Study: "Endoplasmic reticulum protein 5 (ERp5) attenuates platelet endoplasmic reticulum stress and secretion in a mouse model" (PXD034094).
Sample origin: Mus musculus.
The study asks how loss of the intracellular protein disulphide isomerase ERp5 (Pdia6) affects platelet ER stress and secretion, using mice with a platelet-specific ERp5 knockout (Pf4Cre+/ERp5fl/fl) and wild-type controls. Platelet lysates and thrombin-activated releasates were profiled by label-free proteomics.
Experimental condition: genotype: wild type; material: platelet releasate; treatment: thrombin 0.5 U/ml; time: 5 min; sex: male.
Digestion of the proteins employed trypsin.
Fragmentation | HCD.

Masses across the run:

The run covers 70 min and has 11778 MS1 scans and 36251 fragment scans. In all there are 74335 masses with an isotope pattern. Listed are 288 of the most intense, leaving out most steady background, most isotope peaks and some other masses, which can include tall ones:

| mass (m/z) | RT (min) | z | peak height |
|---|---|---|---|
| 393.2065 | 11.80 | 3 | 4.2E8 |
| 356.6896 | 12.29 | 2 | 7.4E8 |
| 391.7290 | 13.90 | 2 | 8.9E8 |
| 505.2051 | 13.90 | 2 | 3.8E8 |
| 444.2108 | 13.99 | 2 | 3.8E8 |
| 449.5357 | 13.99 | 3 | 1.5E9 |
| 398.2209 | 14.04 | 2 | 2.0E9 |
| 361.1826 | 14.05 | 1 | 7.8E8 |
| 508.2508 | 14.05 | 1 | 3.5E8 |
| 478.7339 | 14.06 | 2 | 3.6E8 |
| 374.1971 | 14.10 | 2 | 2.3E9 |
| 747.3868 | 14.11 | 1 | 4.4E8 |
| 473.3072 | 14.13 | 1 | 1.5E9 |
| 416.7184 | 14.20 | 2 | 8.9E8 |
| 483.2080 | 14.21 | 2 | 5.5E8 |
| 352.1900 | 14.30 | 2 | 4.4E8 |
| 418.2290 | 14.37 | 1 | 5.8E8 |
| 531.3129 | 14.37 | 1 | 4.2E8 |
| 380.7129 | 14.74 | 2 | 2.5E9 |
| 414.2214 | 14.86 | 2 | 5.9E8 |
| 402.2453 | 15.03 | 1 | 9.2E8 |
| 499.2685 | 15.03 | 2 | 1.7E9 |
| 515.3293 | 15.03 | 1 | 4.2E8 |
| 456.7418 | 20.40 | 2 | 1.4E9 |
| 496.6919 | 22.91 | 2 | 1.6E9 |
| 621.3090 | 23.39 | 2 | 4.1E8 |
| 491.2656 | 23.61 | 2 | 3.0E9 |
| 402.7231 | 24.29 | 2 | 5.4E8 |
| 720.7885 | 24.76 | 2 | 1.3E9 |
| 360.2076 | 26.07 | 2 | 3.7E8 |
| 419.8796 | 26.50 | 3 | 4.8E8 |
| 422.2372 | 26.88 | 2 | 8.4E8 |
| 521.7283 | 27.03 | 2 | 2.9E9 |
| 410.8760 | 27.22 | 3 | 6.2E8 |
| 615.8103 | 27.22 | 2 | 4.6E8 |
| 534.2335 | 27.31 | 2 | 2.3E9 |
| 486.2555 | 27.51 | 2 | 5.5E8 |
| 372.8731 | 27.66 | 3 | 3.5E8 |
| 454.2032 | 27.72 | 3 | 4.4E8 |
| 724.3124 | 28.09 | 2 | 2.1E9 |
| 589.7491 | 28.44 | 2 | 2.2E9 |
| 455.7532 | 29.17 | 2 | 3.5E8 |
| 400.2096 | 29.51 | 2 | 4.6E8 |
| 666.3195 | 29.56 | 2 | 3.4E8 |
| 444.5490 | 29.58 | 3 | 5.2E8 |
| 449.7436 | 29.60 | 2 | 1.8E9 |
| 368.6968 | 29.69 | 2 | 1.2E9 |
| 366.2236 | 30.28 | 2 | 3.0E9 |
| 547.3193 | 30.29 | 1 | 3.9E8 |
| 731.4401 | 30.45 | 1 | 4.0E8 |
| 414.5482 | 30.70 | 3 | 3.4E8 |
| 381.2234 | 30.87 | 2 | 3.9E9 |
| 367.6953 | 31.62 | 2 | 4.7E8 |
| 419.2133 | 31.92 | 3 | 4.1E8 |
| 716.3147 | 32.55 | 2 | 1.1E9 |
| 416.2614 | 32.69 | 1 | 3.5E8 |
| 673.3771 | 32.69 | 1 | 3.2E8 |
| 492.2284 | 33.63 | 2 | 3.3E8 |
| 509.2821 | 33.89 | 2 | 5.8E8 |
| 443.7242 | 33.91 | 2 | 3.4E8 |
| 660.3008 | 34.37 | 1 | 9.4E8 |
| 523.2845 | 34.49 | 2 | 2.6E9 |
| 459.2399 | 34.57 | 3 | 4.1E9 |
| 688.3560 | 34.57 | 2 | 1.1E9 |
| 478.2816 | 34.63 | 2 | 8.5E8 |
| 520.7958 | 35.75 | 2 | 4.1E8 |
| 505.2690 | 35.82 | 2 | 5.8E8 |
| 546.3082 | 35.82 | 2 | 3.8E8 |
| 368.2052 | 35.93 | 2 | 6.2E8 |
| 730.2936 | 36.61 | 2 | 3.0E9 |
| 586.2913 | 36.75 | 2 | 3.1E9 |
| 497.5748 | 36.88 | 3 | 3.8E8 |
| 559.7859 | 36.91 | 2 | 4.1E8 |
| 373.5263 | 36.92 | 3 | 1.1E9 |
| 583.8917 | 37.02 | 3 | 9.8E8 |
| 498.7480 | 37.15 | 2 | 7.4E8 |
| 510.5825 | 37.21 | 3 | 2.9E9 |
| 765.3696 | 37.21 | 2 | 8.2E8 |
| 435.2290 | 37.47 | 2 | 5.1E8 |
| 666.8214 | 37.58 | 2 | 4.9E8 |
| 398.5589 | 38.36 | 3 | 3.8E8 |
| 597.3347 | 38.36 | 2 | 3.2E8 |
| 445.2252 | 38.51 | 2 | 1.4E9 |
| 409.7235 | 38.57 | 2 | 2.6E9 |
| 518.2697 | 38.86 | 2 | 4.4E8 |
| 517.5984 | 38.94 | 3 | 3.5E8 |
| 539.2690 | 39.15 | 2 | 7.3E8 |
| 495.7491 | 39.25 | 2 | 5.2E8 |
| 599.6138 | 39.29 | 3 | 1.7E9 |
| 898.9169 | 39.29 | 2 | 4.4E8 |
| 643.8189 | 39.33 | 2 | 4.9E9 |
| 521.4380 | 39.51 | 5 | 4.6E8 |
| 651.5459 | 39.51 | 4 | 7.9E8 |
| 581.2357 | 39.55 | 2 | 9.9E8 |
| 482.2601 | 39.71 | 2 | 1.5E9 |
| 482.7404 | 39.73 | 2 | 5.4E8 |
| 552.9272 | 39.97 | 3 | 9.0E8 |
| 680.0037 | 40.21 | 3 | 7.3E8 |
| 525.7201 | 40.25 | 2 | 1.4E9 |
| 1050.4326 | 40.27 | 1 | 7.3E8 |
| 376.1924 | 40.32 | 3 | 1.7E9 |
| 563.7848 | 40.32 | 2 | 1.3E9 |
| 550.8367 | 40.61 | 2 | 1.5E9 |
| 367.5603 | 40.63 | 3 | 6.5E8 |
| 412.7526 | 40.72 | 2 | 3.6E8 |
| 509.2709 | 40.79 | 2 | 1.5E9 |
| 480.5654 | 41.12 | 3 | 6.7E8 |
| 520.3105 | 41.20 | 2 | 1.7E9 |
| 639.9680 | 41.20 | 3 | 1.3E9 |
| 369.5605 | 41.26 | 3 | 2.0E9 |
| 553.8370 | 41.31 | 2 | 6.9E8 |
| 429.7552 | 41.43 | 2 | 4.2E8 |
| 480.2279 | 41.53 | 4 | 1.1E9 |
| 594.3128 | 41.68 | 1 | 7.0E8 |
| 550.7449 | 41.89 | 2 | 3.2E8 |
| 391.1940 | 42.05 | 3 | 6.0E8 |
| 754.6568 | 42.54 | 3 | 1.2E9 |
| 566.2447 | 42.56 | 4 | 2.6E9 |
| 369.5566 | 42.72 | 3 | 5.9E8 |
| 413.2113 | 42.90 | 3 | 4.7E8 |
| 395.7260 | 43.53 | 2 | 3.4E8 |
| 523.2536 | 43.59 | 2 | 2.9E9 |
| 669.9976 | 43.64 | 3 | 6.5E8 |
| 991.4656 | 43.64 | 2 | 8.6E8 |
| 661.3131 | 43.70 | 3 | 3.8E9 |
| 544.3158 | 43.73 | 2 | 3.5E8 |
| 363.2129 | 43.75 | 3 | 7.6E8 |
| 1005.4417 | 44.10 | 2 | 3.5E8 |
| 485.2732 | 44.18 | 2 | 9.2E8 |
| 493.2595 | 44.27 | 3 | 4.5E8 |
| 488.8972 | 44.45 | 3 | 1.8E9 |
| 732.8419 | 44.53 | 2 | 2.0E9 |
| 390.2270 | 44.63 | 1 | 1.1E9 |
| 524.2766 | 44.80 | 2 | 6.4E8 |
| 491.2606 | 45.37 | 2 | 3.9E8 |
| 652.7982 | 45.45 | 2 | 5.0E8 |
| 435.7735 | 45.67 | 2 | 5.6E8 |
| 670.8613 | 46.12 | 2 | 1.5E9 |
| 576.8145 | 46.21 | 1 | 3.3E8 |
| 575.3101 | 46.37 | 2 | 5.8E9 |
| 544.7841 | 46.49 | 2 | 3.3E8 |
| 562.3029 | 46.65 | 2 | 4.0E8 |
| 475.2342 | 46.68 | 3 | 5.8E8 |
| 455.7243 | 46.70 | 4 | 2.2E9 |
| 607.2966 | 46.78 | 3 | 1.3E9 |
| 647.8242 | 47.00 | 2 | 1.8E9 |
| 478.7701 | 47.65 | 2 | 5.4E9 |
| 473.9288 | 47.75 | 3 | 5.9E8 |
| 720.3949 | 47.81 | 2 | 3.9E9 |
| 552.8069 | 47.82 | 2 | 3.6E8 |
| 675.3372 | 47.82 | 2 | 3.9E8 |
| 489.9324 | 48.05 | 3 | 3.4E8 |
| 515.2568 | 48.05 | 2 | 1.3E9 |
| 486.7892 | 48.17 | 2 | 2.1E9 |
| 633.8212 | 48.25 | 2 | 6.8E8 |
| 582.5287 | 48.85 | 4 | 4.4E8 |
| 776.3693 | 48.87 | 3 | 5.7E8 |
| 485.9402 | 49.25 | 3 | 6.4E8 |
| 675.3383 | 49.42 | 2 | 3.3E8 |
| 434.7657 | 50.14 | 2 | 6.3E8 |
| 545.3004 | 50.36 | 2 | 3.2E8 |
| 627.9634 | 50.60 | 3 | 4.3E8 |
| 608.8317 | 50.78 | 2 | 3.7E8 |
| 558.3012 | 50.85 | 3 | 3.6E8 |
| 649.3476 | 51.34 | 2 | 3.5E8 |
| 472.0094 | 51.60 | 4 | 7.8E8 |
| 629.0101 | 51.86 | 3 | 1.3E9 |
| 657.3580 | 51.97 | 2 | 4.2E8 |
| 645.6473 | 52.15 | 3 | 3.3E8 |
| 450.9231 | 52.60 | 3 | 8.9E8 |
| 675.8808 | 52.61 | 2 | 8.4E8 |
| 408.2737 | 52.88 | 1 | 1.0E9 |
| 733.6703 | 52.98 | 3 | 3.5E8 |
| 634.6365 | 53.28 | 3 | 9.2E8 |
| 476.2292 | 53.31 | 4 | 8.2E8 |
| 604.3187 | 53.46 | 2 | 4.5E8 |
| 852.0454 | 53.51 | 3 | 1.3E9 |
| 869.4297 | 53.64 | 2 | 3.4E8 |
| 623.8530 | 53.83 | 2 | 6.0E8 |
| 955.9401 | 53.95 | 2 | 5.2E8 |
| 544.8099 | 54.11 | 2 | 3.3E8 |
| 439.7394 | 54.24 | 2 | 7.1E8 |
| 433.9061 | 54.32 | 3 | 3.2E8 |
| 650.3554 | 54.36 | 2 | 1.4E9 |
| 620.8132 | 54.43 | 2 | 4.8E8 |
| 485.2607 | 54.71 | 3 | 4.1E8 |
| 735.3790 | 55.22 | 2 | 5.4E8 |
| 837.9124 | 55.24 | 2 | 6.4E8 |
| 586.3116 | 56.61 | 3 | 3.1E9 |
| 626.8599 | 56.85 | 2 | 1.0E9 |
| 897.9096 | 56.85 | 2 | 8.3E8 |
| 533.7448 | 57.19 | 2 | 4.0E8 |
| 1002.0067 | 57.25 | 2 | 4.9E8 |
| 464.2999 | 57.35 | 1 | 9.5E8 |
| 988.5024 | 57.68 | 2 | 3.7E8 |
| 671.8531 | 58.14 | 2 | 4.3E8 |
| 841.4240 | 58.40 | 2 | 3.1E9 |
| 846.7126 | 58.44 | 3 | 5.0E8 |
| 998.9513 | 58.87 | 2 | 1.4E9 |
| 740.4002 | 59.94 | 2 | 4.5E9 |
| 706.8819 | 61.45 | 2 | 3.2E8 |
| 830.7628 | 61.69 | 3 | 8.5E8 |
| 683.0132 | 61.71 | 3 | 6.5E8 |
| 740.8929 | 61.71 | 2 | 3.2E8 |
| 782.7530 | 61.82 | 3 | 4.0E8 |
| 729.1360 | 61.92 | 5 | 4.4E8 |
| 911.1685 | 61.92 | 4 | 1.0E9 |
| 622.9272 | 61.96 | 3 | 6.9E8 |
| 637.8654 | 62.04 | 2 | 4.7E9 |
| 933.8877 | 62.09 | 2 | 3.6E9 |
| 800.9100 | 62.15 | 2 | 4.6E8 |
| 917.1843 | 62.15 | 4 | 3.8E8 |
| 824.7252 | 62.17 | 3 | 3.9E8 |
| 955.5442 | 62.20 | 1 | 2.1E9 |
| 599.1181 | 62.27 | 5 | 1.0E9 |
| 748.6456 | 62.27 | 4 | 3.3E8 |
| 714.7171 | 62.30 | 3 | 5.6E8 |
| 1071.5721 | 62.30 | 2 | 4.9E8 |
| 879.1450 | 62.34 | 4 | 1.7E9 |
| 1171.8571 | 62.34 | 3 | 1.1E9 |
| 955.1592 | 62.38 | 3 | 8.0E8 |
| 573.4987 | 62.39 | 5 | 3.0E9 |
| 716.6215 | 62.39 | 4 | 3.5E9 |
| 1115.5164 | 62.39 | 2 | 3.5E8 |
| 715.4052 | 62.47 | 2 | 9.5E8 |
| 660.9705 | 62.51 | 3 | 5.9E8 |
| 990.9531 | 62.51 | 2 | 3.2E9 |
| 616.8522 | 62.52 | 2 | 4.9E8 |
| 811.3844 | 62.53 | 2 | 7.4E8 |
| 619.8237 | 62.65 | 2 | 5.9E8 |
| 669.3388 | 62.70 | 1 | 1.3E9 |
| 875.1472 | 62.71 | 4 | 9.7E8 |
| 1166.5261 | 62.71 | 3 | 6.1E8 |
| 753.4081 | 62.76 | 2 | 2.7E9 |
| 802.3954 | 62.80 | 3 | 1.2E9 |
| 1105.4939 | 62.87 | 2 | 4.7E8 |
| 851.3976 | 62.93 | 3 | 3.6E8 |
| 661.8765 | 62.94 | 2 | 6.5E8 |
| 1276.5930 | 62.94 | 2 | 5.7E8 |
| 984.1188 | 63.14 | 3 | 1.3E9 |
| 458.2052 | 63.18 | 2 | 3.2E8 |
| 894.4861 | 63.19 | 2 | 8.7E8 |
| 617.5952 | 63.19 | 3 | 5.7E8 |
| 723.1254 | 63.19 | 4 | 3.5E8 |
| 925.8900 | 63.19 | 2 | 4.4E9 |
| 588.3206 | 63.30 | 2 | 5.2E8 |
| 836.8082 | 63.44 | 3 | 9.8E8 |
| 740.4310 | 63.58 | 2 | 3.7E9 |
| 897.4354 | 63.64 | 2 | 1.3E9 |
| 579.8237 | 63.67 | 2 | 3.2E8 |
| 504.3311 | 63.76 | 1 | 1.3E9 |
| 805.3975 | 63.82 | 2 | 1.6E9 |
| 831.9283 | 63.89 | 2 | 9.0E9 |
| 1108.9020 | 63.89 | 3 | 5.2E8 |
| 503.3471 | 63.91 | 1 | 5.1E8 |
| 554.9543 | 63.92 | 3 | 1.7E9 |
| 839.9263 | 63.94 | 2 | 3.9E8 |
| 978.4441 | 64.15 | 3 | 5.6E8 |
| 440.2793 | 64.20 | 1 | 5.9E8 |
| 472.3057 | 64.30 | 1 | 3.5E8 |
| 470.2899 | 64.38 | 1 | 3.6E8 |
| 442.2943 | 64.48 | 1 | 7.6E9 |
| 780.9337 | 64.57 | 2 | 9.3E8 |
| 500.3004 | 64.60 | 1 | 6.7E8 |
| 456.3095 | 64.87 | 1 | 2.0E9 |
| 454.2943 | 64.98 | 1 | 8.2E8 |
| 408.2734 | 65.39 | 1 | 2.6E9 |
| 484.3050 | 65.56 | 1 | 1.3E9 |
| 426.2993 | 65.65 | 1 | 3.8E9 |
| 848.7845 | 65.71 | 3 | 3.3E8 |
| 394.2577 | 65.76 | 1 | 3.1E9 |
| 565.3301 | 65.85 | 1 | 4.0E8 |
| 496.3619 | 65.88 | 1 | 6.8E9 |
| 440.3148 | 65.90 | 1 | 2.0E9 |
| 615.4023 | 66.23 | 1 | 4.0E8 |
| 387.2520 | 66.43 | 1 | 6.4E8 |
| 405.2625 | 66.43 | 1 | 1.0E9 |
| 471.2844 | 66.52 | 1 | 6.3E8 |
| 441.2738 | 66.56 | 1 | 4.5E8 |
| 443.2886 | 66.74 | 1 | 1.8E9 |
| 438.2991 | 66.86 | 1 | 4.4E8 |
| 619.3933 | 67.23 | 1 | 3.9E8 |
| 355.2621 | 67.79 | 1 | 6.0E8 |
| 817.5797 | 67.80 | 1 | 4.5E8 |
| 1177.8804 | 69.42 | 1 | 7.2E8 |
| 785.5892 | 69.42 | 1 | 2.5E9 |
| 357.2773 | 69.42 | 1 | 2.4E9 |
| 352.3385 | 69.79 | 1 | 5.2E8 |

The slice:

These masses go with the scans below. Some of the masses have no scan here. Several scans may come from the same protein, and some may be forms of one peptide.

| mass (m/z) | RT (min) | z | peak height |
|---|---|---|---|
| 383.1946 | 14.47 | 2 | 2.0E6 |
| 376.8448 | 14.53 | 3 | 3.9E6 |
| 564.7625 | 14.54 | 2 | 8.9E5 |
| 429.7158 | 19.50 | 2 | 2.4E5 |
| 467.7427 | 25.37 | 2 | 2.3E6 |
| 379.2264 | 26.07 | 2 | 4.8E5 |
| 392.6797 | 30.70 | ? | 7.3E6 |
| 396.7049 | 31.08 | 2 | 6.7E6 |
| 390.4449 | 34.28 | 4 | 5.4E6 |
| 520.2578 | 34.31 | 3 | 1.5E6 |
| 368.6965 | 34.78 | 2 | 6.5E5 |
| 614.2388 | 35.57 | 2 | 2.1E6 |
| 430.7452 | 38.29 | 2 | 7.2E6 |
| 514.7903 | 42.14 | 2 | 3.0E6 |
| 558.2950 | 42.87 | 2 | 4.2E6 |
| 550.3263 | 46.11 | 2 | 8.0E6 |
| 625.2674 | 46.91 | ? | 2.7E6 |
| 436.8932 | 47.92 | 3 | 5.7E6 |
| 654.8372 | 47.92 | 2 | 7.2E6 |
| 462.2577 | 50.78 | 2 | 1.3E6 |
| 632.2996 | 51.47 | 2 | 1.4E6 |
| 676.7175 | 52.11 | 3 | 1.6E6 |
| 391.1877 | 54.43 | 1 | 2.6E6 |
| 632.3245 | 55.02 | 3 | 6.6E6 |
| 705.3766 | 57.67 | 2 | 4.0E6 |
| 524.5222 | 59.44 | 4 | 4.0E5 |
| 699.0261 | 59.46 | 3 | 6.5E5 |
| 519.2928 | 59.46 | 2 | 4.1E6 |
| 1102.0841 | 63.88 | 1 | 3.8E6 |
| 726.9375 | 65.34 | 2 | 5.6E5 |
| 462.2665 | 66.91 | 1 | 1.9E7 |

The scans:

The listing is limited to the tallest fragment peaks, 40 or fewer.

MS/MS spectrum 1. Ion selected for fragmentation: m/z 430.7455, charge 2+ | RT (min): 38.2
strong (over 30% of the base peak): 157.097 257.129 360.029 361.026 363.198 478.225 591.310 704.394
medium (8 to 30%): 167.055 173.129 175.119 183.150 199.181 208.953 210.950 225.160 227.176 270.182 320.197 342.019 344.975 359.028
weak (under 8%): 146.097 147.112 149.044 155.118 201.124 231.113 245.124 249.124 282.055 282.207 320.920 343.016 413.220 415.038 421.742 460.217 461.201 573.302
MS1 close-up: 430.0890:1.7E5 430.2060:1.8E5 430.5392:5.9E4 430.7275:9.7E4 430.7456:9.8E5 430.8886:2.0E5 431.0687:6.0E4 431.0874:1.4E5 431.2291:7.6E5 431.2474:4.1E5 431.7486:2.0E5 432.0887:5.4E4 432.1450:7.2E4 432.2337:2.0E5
Likeliest peptide: GVLLDTSR
How sure: 99%
Also possible: none close
Source protein: Beta-hexosaminidase subunit alpha (Hexa, P29416)
Fragment ions:
- 157.097: b2
- 175.119: y1
- 199.181: int LL-CO
- 227.176: int LL
- 245.124: y2-NH3
- 270.182: b3
- 363.198: y3
- 421.742: precursor-H2O(2+)
- 460.217: y4-H2O
- 461.201: y4-NH3
- 478.225: y4
- 573.302: y5-H2O
- 591.310: y5
- 704.394: y6

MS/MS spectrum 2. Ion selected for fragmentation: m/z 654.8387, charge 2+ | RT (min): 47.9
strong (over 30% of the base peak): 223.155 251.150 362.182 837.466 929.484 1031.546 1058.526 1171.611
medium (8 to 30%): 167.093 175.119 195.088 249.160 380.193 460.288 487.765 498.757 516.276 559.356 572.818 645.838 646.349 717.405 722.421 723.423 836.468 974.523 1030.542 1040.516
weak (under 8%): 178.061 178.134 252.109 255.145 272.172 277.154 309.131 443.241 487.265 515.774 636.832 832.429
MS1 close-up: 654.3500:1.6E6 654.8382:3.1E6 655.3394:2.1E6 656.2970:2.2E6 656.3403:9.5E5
Likeliest peptide: HLEPDAFGGLPR
How sure: 99%
Also possible: none close
Source protein: Carboxypeptidase N subunit 2 (Cpn2, Q9DBB9)
Fragment ions:
- 175.119: y1
- 223.155: a2
- 251.150: b2
- 255.145: y2-NH3
- 272.172: y2
- 362.182: b3-H2O
- 380.193: b3
- 645.838: precursor-H2O(2+)
- 717.405: y7
- 832.429: y8
- 929.484: y9
- 1040.516: y10-H2O
- 1058.526: y10
- 1171.611: y11

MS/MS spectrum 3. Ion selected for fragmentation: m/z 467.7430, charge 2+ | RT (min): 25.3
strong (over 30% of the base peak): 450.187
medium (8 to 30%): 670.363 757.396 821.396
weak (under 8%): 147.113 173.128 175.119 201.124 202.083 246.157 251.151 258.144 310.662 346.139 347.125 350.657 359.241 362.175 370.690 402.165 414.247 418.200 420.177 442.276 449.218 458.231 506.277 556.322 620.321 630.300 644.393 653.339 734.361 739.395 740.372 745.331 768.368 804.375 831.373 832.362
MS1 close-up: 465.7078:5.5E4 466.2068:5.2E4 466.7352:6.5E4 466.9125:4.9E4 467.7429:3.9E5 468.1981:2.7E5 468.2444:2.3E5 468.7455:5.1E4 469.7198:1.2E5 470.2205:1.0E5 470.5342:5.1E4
Likeliest peptide: LSNNM(+15.99)LAR
How sure: 99%
Also possible: none close
Source protein: Carboxypeptidase N subunit 2 (Cpn2, Q9DBB9)
Fragment ions:
- 173.128: a2
- 175.119: y1
- 201.124: b2
- 246.157: y2
- 310.662: y5(2+)
- 359.241: y3
- 442.276: y4-CH4SO
- 506.277: y4
- 556.322: y5-CH4SO
- 620.321: y5
- 670.363: y6-CH4SO
- 734.361: y6
- 757.396: y7-CH4SO
- 804.375: y7-NH3
- 821.396: y7

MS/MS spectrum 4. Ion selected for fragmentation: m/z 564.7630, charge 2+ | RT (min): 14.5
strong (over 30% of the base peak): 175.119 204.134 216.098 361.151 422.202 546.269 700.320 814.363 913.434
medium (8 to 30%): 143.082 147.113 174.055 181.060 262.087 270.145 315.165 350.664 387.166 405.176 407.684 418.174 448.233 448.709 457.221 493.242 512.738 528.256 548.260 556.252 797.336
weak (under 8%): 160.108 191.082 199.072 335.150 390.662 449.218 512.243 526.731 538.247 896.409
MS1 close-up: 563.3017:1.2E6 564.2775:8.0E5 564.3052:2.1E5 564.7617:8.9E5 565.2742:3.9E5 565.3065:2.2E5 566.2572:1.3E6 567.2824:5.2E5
Likeliest peptide: SQVNHDIC(+57.02)R
How sure: 99%
Also possible: none close
Source protein: Heparanase (Hpse, Q6YGZ1)
Fragment ions:
- 175.119: y1
- 199.072: b2-NH3
- 216.098: b2
- 315.165: b3
- 335.150: y2
- 350.664: y5(2+)
- 407.684: y6(2+)
- 448.233: y3
- 448.709: y7-NH3(2+)
- 457.221: y7(2+)
- 512.243: y8-H2O(2+)
- 512.738: y8-NH3(2+)
- 548.260: b5-H2O
- 556.252: precursor-NH3(2+)
- 700.320: y5
- 797.336: y6-NH3
- 814.363: y6
- 896.409: y7-NH3
- 913.434: y7

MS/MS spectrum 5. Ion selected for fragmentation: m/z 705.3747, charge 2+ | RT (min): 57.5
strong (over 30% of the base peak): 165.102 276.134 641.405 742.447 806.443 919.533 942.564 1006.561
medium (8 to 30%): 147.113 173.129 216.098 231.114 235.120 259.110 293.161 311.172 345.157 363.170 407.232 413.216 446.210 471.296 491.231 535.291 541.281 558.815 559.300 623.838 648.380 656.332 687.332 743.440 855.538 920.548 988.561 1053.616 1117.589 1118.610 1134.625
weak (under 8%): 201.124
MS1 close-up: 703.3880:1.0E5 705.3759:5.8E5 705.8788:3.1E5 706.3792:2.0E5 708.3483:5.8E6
Likeliest peptide: GAFQSLTGLQM(+15.99)LK
How sure: 99%
Also possible: none close
Source protein: Carboxypeptidase N subunit 2 (Cpn2, Q9DBB9)
Fragment ions:
- 147.113: y1
- 173.129: int SL-CO
- 201.124: int SL
- 216.098: int QS
- 276.134: b3
- 345.157: int FQS-H2O
- 363.170: int FQS
- 407.232: y3
- 446.210: int GLQM(+15.99)
- 471.296: y4-CH4SO
- 491.231: b5
- 535.291: y4
- 558.815: y10-H2O(2+)
- 559.300: y10-NH3(2+)
- 648.380: y5
- 742.447: y7-CH4SO
- 806.443: y7
- 919.533: y8
- 942.564: y9-CH4SO
- 988.561: y9-H2O
- 1006.561: y9
- 1117.589: y10-NH3
- 1134.625: y10

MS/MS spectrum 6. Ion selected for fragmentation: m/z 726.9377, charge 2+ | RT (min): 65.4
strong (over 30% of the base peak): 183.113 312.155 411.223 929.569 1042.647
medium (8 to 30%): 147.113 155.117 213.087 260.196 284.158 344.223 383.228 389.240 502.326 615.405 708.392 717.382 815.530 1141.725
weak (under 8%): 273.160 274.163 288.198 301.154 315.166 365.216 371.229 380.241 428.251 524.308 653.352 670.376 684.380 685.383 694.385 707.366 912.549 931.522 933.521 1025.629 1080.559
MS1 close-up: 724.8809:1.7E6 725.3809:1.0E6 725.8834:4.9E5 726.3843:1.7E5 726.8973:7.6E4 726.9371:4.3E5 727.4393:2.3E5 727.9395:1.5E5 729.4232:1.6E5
Likeliest peptide: (+26.02)-VGEVLNSILLELK
How sure: 90%
Also possible: none close
Source protein: Angiotensinogen (Agt, P11859)
Fragment ions:
- 147.113: y1
- 155.117: a2
- 183.113: b2
- 260.196: y2
- 284.158: a3
- 312.155: b3
- 315.166: int LNS
- 371.229: y3-H2O
- 383.228: a4
- 389.240: y3
- 411.223: b4
- 428.251: int LNSI
- 502.326: y4
- 524.308: b5
- 615.405: y5
- 707.366: b7-H2O
- 815.530: y7
- 912.549: y8-NH3
- 929.569: y8
- 1025.629: y9-NH3
- 1042.647: y9
- 1141.725: y10

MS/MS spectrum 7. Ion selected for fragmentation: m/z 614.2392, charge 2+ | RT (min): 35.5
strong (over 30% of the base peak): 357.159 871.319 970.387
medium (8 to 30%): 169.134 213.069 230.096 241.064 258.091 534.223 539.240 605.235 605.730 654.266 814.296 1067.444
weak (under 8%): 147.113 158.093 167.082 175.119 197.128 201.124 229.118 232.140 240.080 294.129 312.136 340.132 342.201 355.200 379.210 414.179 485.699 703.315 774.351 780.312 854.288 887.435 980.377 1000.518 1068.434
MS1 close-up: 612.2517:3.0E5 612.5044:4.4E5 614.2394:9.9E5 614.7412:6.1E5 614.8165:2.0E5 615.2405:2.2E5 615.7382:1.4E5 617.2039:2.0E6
Likeliest peptide: C(+57.02)PVGC(+57.02)DC(+57.02)FGR
How sure: 99%
Also possible: none close
Source protein: Carboxypeptidase N subunit 2 (Cpn2, Q9DBB9)
Fragment ions:
- 158.093: y1-NH3
- 169.134: int PV-CO
- 175.119: y1
- 197.128: int PV
- 230.096: a2
- 232.140: y2
- 240.080: b2-H2O
- 258.091: b2
- 357.159: b3
- 379.210: y3
- 414.179: b4
- 485.699: y8(2+)
- 534.223: y9(2+)
- 539.240: y4
- 605.235: precursor-H2O(2+)
- 605.730: precursor-NH3(2+)
- 654.266: y5
- 814.296: y6
- 854.288: y7-NH3
- 871.319: y7
- 970.387: y8
- 1067.444: y9

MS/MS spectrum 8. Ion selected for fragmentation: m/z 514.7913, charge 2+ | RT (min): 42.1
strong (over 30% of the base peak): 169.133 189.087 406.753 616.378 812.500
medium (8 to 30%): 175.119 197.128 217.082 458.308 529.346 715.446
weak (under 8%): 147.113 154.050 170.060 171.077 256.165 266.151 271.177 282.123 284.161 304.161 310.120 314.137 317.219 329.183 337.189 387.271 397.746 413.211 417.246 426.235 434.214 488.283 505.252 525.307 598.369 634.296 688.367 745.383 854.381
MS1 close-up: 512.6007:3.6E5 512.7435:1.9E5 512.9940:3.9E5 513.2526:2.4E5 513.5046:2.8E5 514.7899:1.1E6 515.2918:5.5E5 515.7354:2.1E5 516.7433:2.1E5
Likeliest peptide: SEPVSAAVLR
How sure: 99%
Also possible: none close
Source protein: Heparanase (Hpse, Q6YGZ1)
Fragment ions:
- 169.133: int PV-CO
- 175.119: y1
- 189.087: a2
- 197.128: int PV
- 217.082: b2
- 266.151: int PVS-H2O
- 271.177: y2-NH3
- 284.161: int PVS
- 314.137: b3
- 329.183: int VSAA
- 387.271: y3
- 397.746: y8-H2O(2+)
- 406.753: y8(2+)
- 426.235: int PVSAA
- 458.308: y4
- 525.307: int PVSAAV
- 529.346: y5
- 598.369: y6-H2O
- 616.378: y6
- 715.446: y7
- 812.500: y8

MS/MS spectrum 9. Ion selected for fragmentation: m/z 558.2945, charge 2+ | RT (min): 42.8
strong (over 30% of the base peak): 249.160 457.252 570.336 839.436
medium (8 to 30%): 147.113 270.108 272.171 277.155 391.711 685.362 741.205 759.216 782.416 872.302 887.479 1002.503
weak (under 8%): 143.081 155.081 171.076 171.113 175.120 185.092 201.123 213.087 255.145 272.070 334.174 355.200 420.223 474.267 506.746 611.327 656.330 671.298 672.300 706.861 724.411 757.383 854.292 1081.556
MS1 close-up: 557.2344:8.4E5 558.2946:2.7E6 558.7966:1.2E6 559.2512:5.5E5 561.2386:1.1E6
Likeliest peptide: LYGPDIGQPR
How sure: 99%
Also possible: none close
Source protein: Heparanase (Hpse, Q6YGZ1)
Fragment ions:
- 155.081: int GP
- 171.113: int IG
- 175.120: y1
- 185.092: int PD-CO
- 213.087: int PD
- 249.160: a2
- 255.145: y2-NH3
- 270.108: int GPD
- 272.171: y2
- 277.155: b2
- 334.174: b3
- 391.711: y7(2+)
- 420.223: y8(2+)
- 457.252: y4
- 570.336: y5
- 685.362: y6
- 782.416: y7
- 839.436: y8
- 1002.503: y9

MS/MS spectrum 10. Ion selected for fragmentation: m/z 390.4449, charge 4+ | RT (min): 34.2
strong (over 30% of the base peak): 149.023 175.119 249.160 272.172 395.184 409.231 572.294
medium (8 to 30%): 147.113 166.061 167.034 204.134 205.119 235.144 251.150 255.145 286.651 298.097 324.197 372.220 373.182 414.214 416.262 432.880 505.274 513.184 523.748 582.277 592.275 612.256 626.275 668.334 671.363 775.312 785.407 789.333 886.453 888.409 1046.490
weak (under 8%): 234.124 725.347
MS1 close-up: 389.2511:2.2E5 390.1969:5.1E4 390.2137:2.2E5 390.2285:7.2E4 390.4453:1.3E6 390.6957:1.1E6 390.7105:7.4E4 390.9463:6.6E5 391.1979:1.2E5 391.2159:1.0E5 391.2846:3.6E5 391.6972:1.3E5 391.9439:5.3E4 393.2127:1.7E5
Likeliest peptide: VYLHC(+57.02)TNVYHPR
How sure: 99%
Also possible: none close
Source protein: Heparanase (Hpse, Q6YGZ1)
Fragment ions:
- 175.119: y1
- 205.119: y3(2+)
- 235.144: a2
- 251.150: int LH
- 255.145: y2-NH3
- 272.172: y2
- 286.651: y4(2+)
- 298.097: int HC(+57.02)
- 395.184: y9(3+)
- 409.231: y3
- 414.214: int YLH
- 432.880: y10(3+)
- 513.184: int HC(+57.02)TN
- 523.748: y8(2+)
- 572.294: y4
- 592.275: y9(2+)
- 671.363: y5
- 785.407: y6
- 886.453: y7
- 888.409: b7
- 1046.490: y8

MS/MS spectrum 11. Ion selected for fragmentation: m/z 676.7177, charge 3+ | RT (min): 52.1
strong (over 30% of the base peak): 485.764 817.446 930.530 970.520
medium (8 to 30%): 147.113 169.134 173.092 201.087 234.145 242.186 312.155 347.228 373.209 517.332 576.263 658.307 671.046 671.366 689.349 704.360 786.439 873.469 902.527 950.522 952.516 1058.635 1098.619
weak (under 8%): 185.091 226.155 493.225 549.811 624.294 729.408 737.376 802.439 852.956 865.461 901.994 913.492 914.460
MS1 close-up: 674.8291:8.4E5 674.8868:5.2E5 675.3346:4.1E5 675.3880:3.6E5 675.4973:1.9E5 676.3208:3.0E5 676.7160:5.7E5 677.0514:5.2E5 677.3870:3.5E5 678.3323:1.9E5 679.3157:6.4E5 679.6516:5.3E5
Likeliest peptide: KPVDTYLLKPSGPDGLLSK
How sure: 99%
Also possible: none close
Source protein: Heparanase (Hpse, Q6YGZ1)
Fragment ions:
- 147.113: y1
- 185.091: int PS
- 226.155: b2
- 234.145: y2
- 242.186: int LK
- 312.155: int PVD
- 347.228: y3
- 485.764: y10(2+)
- 493.225: int DTYL
- 517.332: y5
- 549.811: y11(2+)
- 576.263: int PVDTY
- 671.046: precursor-NH3(3+)
- 689.349: int PVDTYL
- 704.360: b6
- 729.408: y7
- 786.439: y8
- 817.446: b7
- 873.469: y9
- 901.994: y17(2+)
- 913.492: b8-NH3
- 930.530: b8
- 950.522: y18(2+)
- 952.516: y10-H2O
- 970.520: y10
- 1058.635: b9
- 1098.619: y11

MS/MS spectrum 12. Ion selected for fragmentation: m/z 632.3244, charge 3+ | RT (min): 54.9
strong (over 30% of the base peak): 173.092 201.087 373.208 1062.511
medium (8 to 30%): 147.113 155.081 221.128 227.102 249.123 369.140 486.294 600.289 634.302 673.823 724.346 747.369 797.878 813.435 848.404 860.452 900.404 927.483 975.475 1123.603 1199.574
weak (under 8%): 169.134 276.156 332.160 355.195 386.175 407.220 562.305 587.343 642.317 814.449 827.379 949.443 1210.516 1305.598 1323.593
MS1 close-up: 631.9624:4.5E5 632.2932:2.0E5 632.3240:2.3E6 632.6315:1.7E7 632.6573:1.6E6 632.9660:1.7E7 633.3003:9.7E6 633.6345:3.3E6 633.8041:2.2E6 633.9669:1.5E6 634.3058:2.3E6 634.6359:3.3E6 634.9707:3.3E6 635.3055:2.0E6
Likeliest peptide: QEQLIC(+57.02)PVNPGHLSFR
How sure: 90%
Also possible: none close
Source protein: Carboxypeptidase N subunit 2 (Cpn2, Q9DBB9)
Fragment ions:
- 369.140: b3-NH3
- 407.220: y7(2+)
- 562.305: y10(2+)
- 642.317: y11(2+)
- 813.435: y7
- 927.483: y8
- 1123.603: y10

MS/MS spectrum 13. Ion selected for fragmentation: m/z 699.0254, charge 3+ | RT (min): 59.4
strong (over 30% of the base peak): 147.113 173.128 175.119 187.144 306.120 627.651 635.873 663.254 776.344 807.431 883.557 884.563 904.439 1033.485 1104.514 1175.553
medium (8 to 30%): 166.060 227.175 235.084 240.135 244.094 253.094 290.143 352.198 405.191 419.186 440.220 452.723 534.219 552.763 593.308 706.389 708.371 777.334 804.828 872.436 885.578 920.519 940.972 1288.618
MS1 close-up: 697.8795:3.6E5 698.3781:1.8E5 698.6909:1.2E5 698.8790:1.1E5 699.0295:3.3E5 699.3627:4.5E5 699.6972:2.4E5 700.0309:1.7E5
Likeliest peptide: TLHDQLVLAAEKLEDEDR
How sure: 99%
Also possible: none close
Source protein: Angiotensinogen (Agt, P11859)
Fragment ions:
- 175.119: y1
- 187.144: a2
- 244.094: int DQ
- 253.094: int HD
- 290.143: y2
- 352.198: b3
- 419.186: y3
- 452.723: y7(2+)
- 534.219: y4
- 552.763: y9(2+)
- 627.651: y16(3+)
- 663.254: y5
- 708.371: b6
- 776.344: y6
- 807.431: b7
- 872.436: y15(2+)
- 904.439: y7
- 920.519: b8
- 940.972: y16(2+)
- 1033.485: y8
- 1104.514: y9
- 1175.553: y10
- 1288.618: y11

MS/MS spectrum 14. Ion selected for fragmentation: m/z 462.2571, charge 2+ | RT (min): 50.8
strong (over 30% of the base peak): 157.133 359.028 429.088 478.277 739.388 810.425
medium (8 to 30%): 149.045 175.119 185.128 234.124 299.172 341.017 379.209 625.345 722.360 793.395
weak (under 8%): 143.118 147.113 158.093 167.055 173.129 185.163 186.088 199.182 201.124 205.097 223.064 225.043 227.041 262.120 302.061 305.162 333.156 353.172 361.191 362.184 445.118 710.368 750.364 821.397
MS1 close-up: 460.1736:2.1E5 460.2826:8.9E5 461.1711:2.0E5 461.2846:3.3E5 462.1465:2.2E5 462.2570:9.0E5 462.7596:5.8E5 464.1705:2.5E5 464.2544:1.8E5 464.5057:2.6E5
Likeliest peptide: IANFVGFR
How sure: 99%
Also possible: none close
Source protein: Angiotensinogen (Agt, P11859)
Fragment ions:
- 157.133: a2
- 158.093: y1-NH3
- 175.119: y1
- 185.128: b2
- 186.088: int AN
- 205.097: int GF
- 234.124: int NF-CO
- 262.120: int NF
- 299.172: b3
- 305.162: y2-NH3
- 333.156: int ANF
- 362.184: y3-NH3
- 379.209: y3
- 478.277: y4
- 625.345: y5
- 722.360: y6-NH3
- 739.388: y6
- 793.395: y7-NH3
- 810.425: y7

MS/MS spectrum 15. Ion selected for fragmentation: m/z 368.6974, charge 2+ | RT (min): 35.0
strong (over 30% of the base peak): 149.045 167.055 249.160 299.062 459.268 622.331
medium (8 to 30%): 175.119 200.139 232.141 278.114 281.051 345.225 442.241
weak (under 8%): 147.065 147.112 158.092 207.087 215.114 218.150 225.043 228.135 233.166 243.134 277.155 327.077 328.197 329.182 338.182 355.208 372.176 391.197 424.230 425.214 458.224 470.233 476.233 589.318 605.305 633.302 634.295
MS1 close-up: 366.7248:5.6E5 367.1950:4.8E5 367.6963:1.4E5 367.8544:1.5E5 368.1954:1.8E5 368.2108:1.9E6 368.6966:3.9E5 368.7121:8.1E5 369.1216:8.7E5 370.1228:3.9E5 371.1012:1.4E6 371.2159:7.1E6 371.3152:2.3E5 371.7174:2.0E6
Likeliest peptide: none found

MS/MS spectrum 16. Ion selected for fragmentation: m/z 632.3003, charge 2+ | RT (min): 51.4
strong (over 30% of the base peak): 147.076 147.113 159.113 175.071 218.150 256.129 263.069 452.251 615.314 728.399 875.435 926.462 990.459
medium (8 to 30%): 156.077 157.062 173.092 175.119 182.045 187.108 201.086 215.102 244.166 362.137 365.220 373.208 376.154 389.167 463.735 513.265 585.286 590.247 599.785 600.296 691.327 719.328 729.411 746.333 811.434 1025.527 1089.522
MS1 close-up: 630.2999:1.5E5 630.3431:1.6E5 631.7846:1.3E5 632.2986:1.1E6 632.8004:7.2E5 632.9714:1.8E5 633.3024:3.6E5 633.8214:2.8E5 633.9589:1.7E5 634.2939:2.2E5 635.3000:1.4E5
Likeliest peptide: SSVDM(+15.99)LYSFAK
How sure: 99%
Also possible: none close
Source protein: Heparanase (Hpse, Q6YGZ1)
Fragment ions:
- 147.076: a2
- 147.113: y1
- 157.062: b2-H2O
- 159.113: int SV-CO
- 175.071: b2
- 187.108: int SV
- 215.102: int VD
- 218.150: y2
- 256.129: b3-H2O
- 263.069: int DM(+15.99)
- 362.137: int VDM(+15.99)
- 365.220: y3
- 376.154: int DM(+15.99)L
- 389.167: b4
- 452.251: y4
- 585.286: b6-CH4SO
- 615.314: y5
- 728.399: y6
- 811.434: y7-CH4SO
- 875.435: y7
- 926.462: y8-CH4SO
- 990.459: y8
- 1025.527: y9-CH4SO
- 1089.522: y9

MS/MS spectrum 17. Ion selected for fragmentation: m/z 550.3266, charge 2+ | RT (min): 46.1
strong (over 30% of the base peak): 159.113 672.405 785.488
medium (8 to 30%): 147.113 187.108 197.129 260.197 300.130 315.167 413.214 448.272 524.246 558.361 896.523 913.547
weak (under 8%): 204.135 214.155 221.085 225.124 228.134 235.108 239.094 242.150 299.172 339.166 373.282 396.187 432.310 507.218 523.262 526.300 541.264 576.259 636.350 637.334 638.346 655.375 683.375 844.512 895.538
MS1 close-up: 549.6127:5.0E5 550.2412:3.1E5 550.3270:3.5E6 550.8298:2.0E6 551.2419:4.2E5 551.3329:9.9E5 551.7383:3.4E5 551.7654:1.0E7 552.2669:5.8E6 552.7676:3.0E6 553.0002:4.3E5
Likeliest peptide: SVQLNGQILK
How sure: 99%
Also possible: none close
Source protein: Heparanase (Hpse, Q6YGZ1)
Fragment ions:
- 147.113: y1
- 159.113: a2
- 187.108: b2
- 214.155: int QL-CO
- 228.134: int VQ
- 242.150: int QL
- 260.197: y2
- 299.172: int GQI
- 300.130: int NGQ
- 315.167: b3
- 373.282: y3
- 413.214: int QLNG
- 558.361: y5
- 655.375: y6-NH3
- 672.405: y6
- 785.488: y7
- 896.523: y8-NH3
- 913.547: y8

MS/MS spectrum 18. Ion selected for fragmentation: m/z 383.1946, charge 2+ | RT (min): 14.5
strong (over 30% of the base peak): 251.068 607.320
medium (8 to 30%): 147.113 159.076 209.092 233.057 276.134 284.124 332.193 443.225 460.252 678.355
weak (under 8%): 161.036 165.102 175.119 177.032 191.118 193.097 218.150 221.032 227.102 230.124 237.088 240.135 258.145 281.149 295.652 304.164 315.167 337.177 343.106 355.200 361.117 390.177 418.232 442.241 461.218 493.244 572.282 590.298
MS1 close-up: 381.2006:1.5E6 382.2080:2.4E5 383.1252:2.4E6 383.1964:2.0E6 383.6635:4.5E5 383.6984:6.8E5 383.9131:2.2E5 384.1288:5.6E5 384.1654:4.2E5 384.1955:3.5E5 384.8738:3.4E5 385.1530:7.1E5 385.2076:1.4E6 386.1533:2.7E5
Likeliest peptide: SAFQNAK
How sure: 90%
Also possible: none close
Source protein: Heparanase (Hpse, Q6YGZ1)
Fragment ions:
- 147.113: y1
- 159.076: b2
- 218.150: y2
- 276.134: int FQ
- 295.652: y5-NH3(2+)
- 304.164: y5(2+)
- 315.167: y3-NH3
- 332.193: y3
- 390.177: int FQN
- 442.241: y4-H2O
- 443.225: y4-NH3
- 460.252: y4
- 461.218: int AFQN
- 590.298: y5-NH3
- 607.320: y5
- 678.355: y6

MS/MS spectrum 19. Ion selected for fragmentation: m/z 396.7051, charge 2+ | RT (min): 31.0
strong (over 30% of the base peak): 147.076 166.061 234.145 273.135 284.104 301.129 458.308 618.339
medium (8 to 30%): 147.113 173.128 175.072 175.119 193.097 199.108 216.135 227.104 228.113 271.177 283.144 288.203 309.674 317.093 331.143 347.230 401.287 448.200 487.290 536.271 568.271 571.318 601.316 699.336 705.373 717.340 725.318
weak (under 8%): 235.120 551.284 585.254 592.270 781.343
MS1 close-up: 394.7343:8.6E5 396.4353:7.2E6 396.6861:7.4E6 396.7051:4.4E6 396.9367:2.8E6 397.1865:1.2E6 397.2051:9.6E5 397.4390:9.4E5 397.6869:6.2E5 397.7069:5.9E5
Likeliest peptide: SSC(+57.02)GLLR
How sure: 99%
Also possible: none close
Source protein: Carboxypeptidase N subunit 2 (Cpn2, Q9DBB9)
Fragment ions:
- 147.076: a2
- 175.072: b2
- 175.119: y1
- 271.177: y2-NH3
- 288.203: y2
- 309.674: y5(2+)
- 317.093: b3-H2O
- 331.143: int C(+57.02)GL
- 401.287: y3
- 458.308: y4
- 601.316: y5-NH3
- 618.339: y5
- 705.373: y6
Apparently also in the isolation window: FYHPEKDDGM(+15.99)LSK (4+, m/z 396.43): y1 147.113, y2 234.145, y3 347.230, b3 448.200, y5 551.284, y7 781.343

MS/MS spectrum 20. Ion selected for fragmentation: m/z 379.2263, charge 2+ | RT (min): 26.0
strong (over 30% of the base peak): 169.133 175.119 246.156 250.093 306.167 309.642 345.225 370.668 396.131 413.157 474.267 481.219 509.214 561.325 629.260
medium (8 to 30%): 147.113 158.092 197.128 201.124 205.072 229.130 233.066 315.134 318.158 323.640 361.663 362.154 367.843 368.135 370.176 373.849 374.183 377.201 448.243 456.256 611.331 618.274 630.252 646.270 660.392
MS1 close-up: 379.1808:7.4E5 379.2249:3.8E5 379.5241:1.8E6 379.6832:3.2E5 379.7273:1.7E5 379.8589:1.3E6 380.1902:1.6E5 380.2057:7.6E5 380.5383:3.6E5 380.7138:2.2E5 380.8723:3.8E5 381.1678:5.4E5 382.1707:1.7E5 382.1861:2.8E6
Likeliest peptide: PVLATEK
How sure: 75%
Also possible: none close
Source protein: Angiotensinogen (Agt, P11859), if the peptide is right
Fragment ions:
- 147.113: y1
- 169.133: a2
- 197.128: b2
- 377.201: y3
- 448.243: y4
- 561.325: y5
- 611.331: b6
- 660.392: y6

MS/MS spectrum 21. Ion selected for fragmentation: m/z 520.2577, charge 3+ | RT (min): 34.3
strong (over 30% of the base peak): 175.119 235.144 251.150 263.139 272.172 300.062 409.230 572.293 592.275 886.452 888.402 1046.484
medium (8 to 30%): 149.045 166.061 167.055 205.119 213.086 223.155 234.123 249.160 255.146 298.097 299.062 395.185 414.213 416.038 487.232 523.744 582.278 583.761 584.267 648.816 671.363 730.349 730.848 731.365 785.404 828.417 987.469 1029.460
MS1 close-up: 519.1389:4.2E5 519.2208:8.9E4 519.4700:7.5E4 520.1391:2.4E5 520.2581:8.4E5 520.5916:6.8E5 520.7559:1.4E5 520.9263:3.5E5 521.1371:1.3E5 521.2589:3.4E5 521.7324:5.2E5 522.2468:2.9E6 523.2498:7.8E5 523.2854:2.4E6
The same neutral mass as scan 10, at another charge and at about the same time. Shared peaks include that scan's y4, y5, y6, y7, y8, y8(2+), y9(2+) and y9(3+).
Likeliest peptide: VYLHC(+57.02)TNVYHPR
How sure: 99%
Also possible: none close
Source protein: Heparanase (Hpse, Q6YGZ1)
Fragment ions:
- 175.119: y1
- 205.119: y3(2+)
- 223.155: int LH-CO
- 235.144: a2
- 251.150: int LH
- 255.146: y2-NH3
- 263.139: b2
- 272.172: y2
- 298.097: int HC(+57.02)
- 395.185: y9(3+)
- 409.230: y3
- 414.213: int YLH
- 487.232: y11(3+)
- 523.744: y8(2+)
- 572.293: y4
- 583.761: y9-NH3(2+)
- 584.267: y9-NH3(2+) isotope
- 592.275: y9(2+)
- 648.816: y10(2+)
- 671.363: y5
- 730.349: y11(2+)
- 730.848: y11(2+) isotope
- 785.404: y6
- 886.452: y7
- 888.402: b7
- 987.469: b8
- 1029.460: y8-NH3
- 1046.484: y8

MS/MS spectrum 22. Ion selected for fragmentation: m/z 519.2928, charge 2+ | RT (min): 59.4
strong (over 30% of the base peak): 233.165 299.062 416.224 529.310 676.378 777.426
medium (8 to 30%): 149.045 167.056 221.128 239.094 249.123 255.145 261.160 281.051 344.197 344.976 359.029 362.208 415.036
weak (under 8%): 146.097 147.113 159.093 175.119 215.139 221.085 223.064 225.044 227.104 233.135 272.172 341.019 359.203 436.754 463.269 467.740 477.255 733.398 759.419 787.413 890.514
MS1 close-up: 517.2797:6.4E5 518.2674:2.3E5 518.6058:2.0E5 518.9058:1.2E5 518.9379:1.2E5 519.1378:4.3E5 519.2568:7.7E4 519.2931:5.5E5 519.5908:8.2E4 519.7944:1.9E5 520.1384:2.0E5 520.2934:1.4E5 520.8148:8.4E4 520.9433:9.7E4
Likeliest peptide: FLTFLGSPR
How sure: 99%
Also possible: none close
Source protein: Heparanase (Hpse, Q6YGZ1)
Fragment ions:
- 175.119: y1
- 215.139: int LT
- 221.128: int TF-CO
- 233.165: a2
- 249.123: int TF
- 255.145: y2-NH3
- 261.160: b2
- 272.172: y2
- 344.197: b3-H2O
- 359.203: y3
- 362.208: b3
- 416.224: y4
- 436.754: y8-H2O(2+)
- 529.310: y5
- 676.378: y6
- 759.419: y7-H2O
- 777.426: y7
- 890.514: y8

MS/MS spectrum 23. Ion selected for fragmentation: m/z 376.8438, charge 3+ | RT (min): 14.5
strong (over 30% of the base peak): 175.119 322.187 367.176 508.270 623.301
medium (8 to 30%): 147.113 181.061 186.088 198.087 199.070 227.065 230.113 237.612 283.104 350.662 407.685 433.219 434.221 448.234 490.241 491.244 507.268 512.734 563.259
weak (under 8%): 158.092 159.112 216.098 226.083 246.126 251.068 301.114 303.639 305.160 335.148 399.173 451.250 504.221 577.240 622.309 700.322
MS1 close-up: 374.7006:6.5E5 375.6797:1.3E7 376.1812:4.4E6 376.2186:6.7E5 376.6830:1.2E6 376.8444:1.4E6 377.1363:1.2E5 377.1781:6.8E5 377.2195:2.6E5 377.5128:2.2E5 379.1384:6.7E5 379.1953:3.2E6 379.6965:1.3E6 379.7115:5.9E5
The same neutral mass as scan 4, at another charge and at about the same time. Shared peaks include scan 4's b2, y1, y2, y3, y5, y5(2+) and y6(2+).
Likeliest peptide: SQVNHDIC(+57.02)R
How sure: 99%
Also possible: none close
Source protein: Heparanase (Hpse, Q6YGZ1)
Fragment ions:
- 158.092: y1-NH3
- 175.119: y1
- 198.087: b2-H2O
- 199.070: b2-NH3
- 216.098: b2
- 335.148: y2
- 350.662: y5(2+)
- 399.173: y6-NH3(2+)
- 407.685: y6(2+)
- 448.234: y3
- 512.734: y8-NH3(2+)
- 563.259: y4
- 700.322: y5

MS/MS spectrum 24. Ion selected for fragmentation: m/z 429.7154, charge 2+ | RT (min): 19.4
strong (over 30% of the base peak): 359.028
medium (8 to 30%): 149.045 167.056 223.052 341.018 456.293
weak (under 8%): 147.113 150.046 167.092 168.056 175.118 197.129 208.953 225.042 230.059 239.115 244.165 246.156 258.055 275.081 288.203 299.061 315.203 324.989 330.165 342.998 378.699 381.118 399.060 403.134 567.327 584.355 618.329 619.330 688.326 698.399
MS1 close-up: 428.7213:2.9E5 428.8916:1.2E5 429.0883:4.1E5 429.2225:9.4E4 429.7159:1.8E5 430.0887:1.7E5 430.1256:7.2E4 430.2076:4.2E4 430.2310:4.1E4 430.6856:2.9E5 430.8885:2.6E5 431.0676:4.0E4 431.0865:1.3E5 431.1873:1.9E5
Likeliest peptide: C(+57.02)NQPLAR
How sure: 90%
Also possible: none close
Source protein: Zyxin (Zyx, Q62523)
Fragment ions:
- 175.118: y1
- 246.156: y2
- 258.055: b2-NH3
- 275.081: b2
- 403.134: b3
- 456.293: y4
- 567.327: y5-NH3
- 584.355: y5
- 698.399: y6

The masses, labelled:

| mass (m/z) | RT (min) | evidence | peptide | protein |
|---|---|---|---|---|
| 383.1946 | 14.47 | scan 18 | SAFQNAK | Hpse |
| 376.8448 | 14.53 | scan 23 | SQVNHDIC(+57.02)R | Hpse |
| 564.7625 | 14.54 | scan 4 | SQVNHDIC(+57.02)R | Hpse |
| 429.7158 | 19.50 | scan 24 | C(+57.02)NQPLAR | Zyx |
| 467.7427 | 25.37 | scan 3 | LSNNM(+15.99)LAR | Cpn2 |
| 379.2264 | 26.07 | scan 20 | PVLATEK (uncertain) | Agt, if the peptide is right |
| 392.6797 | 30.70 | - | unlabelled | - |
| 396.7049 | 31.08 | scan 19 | SSC(+57.02)GLLR | Cpn2 |
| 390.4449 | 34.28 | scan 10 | VYLHC(+57.02)TNVYHPR | Hpse |
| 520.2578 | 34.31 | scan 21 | VYLHC(+57.02)TNVYHPR | Hpse |
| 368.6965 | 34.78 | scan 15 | unlabelled | - |
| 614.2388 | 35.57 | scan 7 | C(+57.02)PVGC(+57.02)DC(+57.02)FGR | Cpn2 |
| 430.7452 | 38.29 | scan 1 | GVLLDTSR | Hexa |
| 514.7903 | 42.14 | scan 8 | SEPVSAAVLR | Hpse |
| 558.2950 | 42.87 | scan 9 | LYGPDIGQPR | Hpse |
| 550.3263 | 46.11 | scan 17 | SVQLNGQILK | Hpse |
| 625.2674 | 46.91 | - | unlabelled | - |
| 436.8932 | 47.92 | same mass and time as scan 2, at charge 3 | HLEPDAFGGLPR | Cpn2 |
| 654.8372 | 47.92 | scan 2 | HLEPDAFGGLPR | Cpn2 |
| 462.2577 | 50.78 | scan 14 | IANFVGFR | Agt |
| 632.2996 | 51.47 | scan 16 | SSVDM(+15.99)LYSFAK | Hpse |
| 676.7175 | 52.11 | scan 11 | KPVDTYLLKPSGPDGLLSK | Hpse |
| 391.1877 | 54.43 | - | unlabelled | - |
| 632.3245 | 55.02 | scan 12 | QEQLIC(+57.02)PVNPGHLSFR | Cpn2 |
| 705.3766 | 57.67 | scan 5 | GAFQSLTGLQM(+15.99)LK | Cpn2 |
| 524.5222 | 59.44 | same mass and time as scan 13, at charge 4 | TLHDQLVLAAEKLEDEDR | Agt |
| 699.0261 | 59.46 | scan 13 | TLHDQLVLAAEKLEDEDR | Agt |
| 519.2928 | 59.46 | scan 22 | FLTFLGSPR | Hpse |
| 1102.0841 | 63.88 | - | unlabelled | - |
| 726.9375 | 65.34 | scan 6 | (+26.02)-VGEVLNSILLELK | Agt |
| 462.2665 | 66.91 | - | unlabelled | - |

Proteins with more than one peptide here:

- Scans 2, 3, 5, 7, 12 and 19: 6 peptides of Carboxypeptidase N subunit 2 (Cpn2, Q9DBB9). These scans cover residues 22-31, 87-98, 187-207, 440-455 and 529-535 of its 547 residues.
- Scans 4, 8, 9, 10, 11, 16, 17, 18, 21, 22 and 23: 9 peptides of Heparanase (Hpse, Q6YGZ1). These scans cover residues 63-71, 112-130, 160-170, 248-264, 425-436 and 465-493 of its 535 residues.
- Scans 6, 13 and 14: 3 peptides of Angiotensinogen (Agt, P11859). These scans cover residues 74-91, 100-107 and 412-424 of its 477 residues. Scan 20 may belong here too.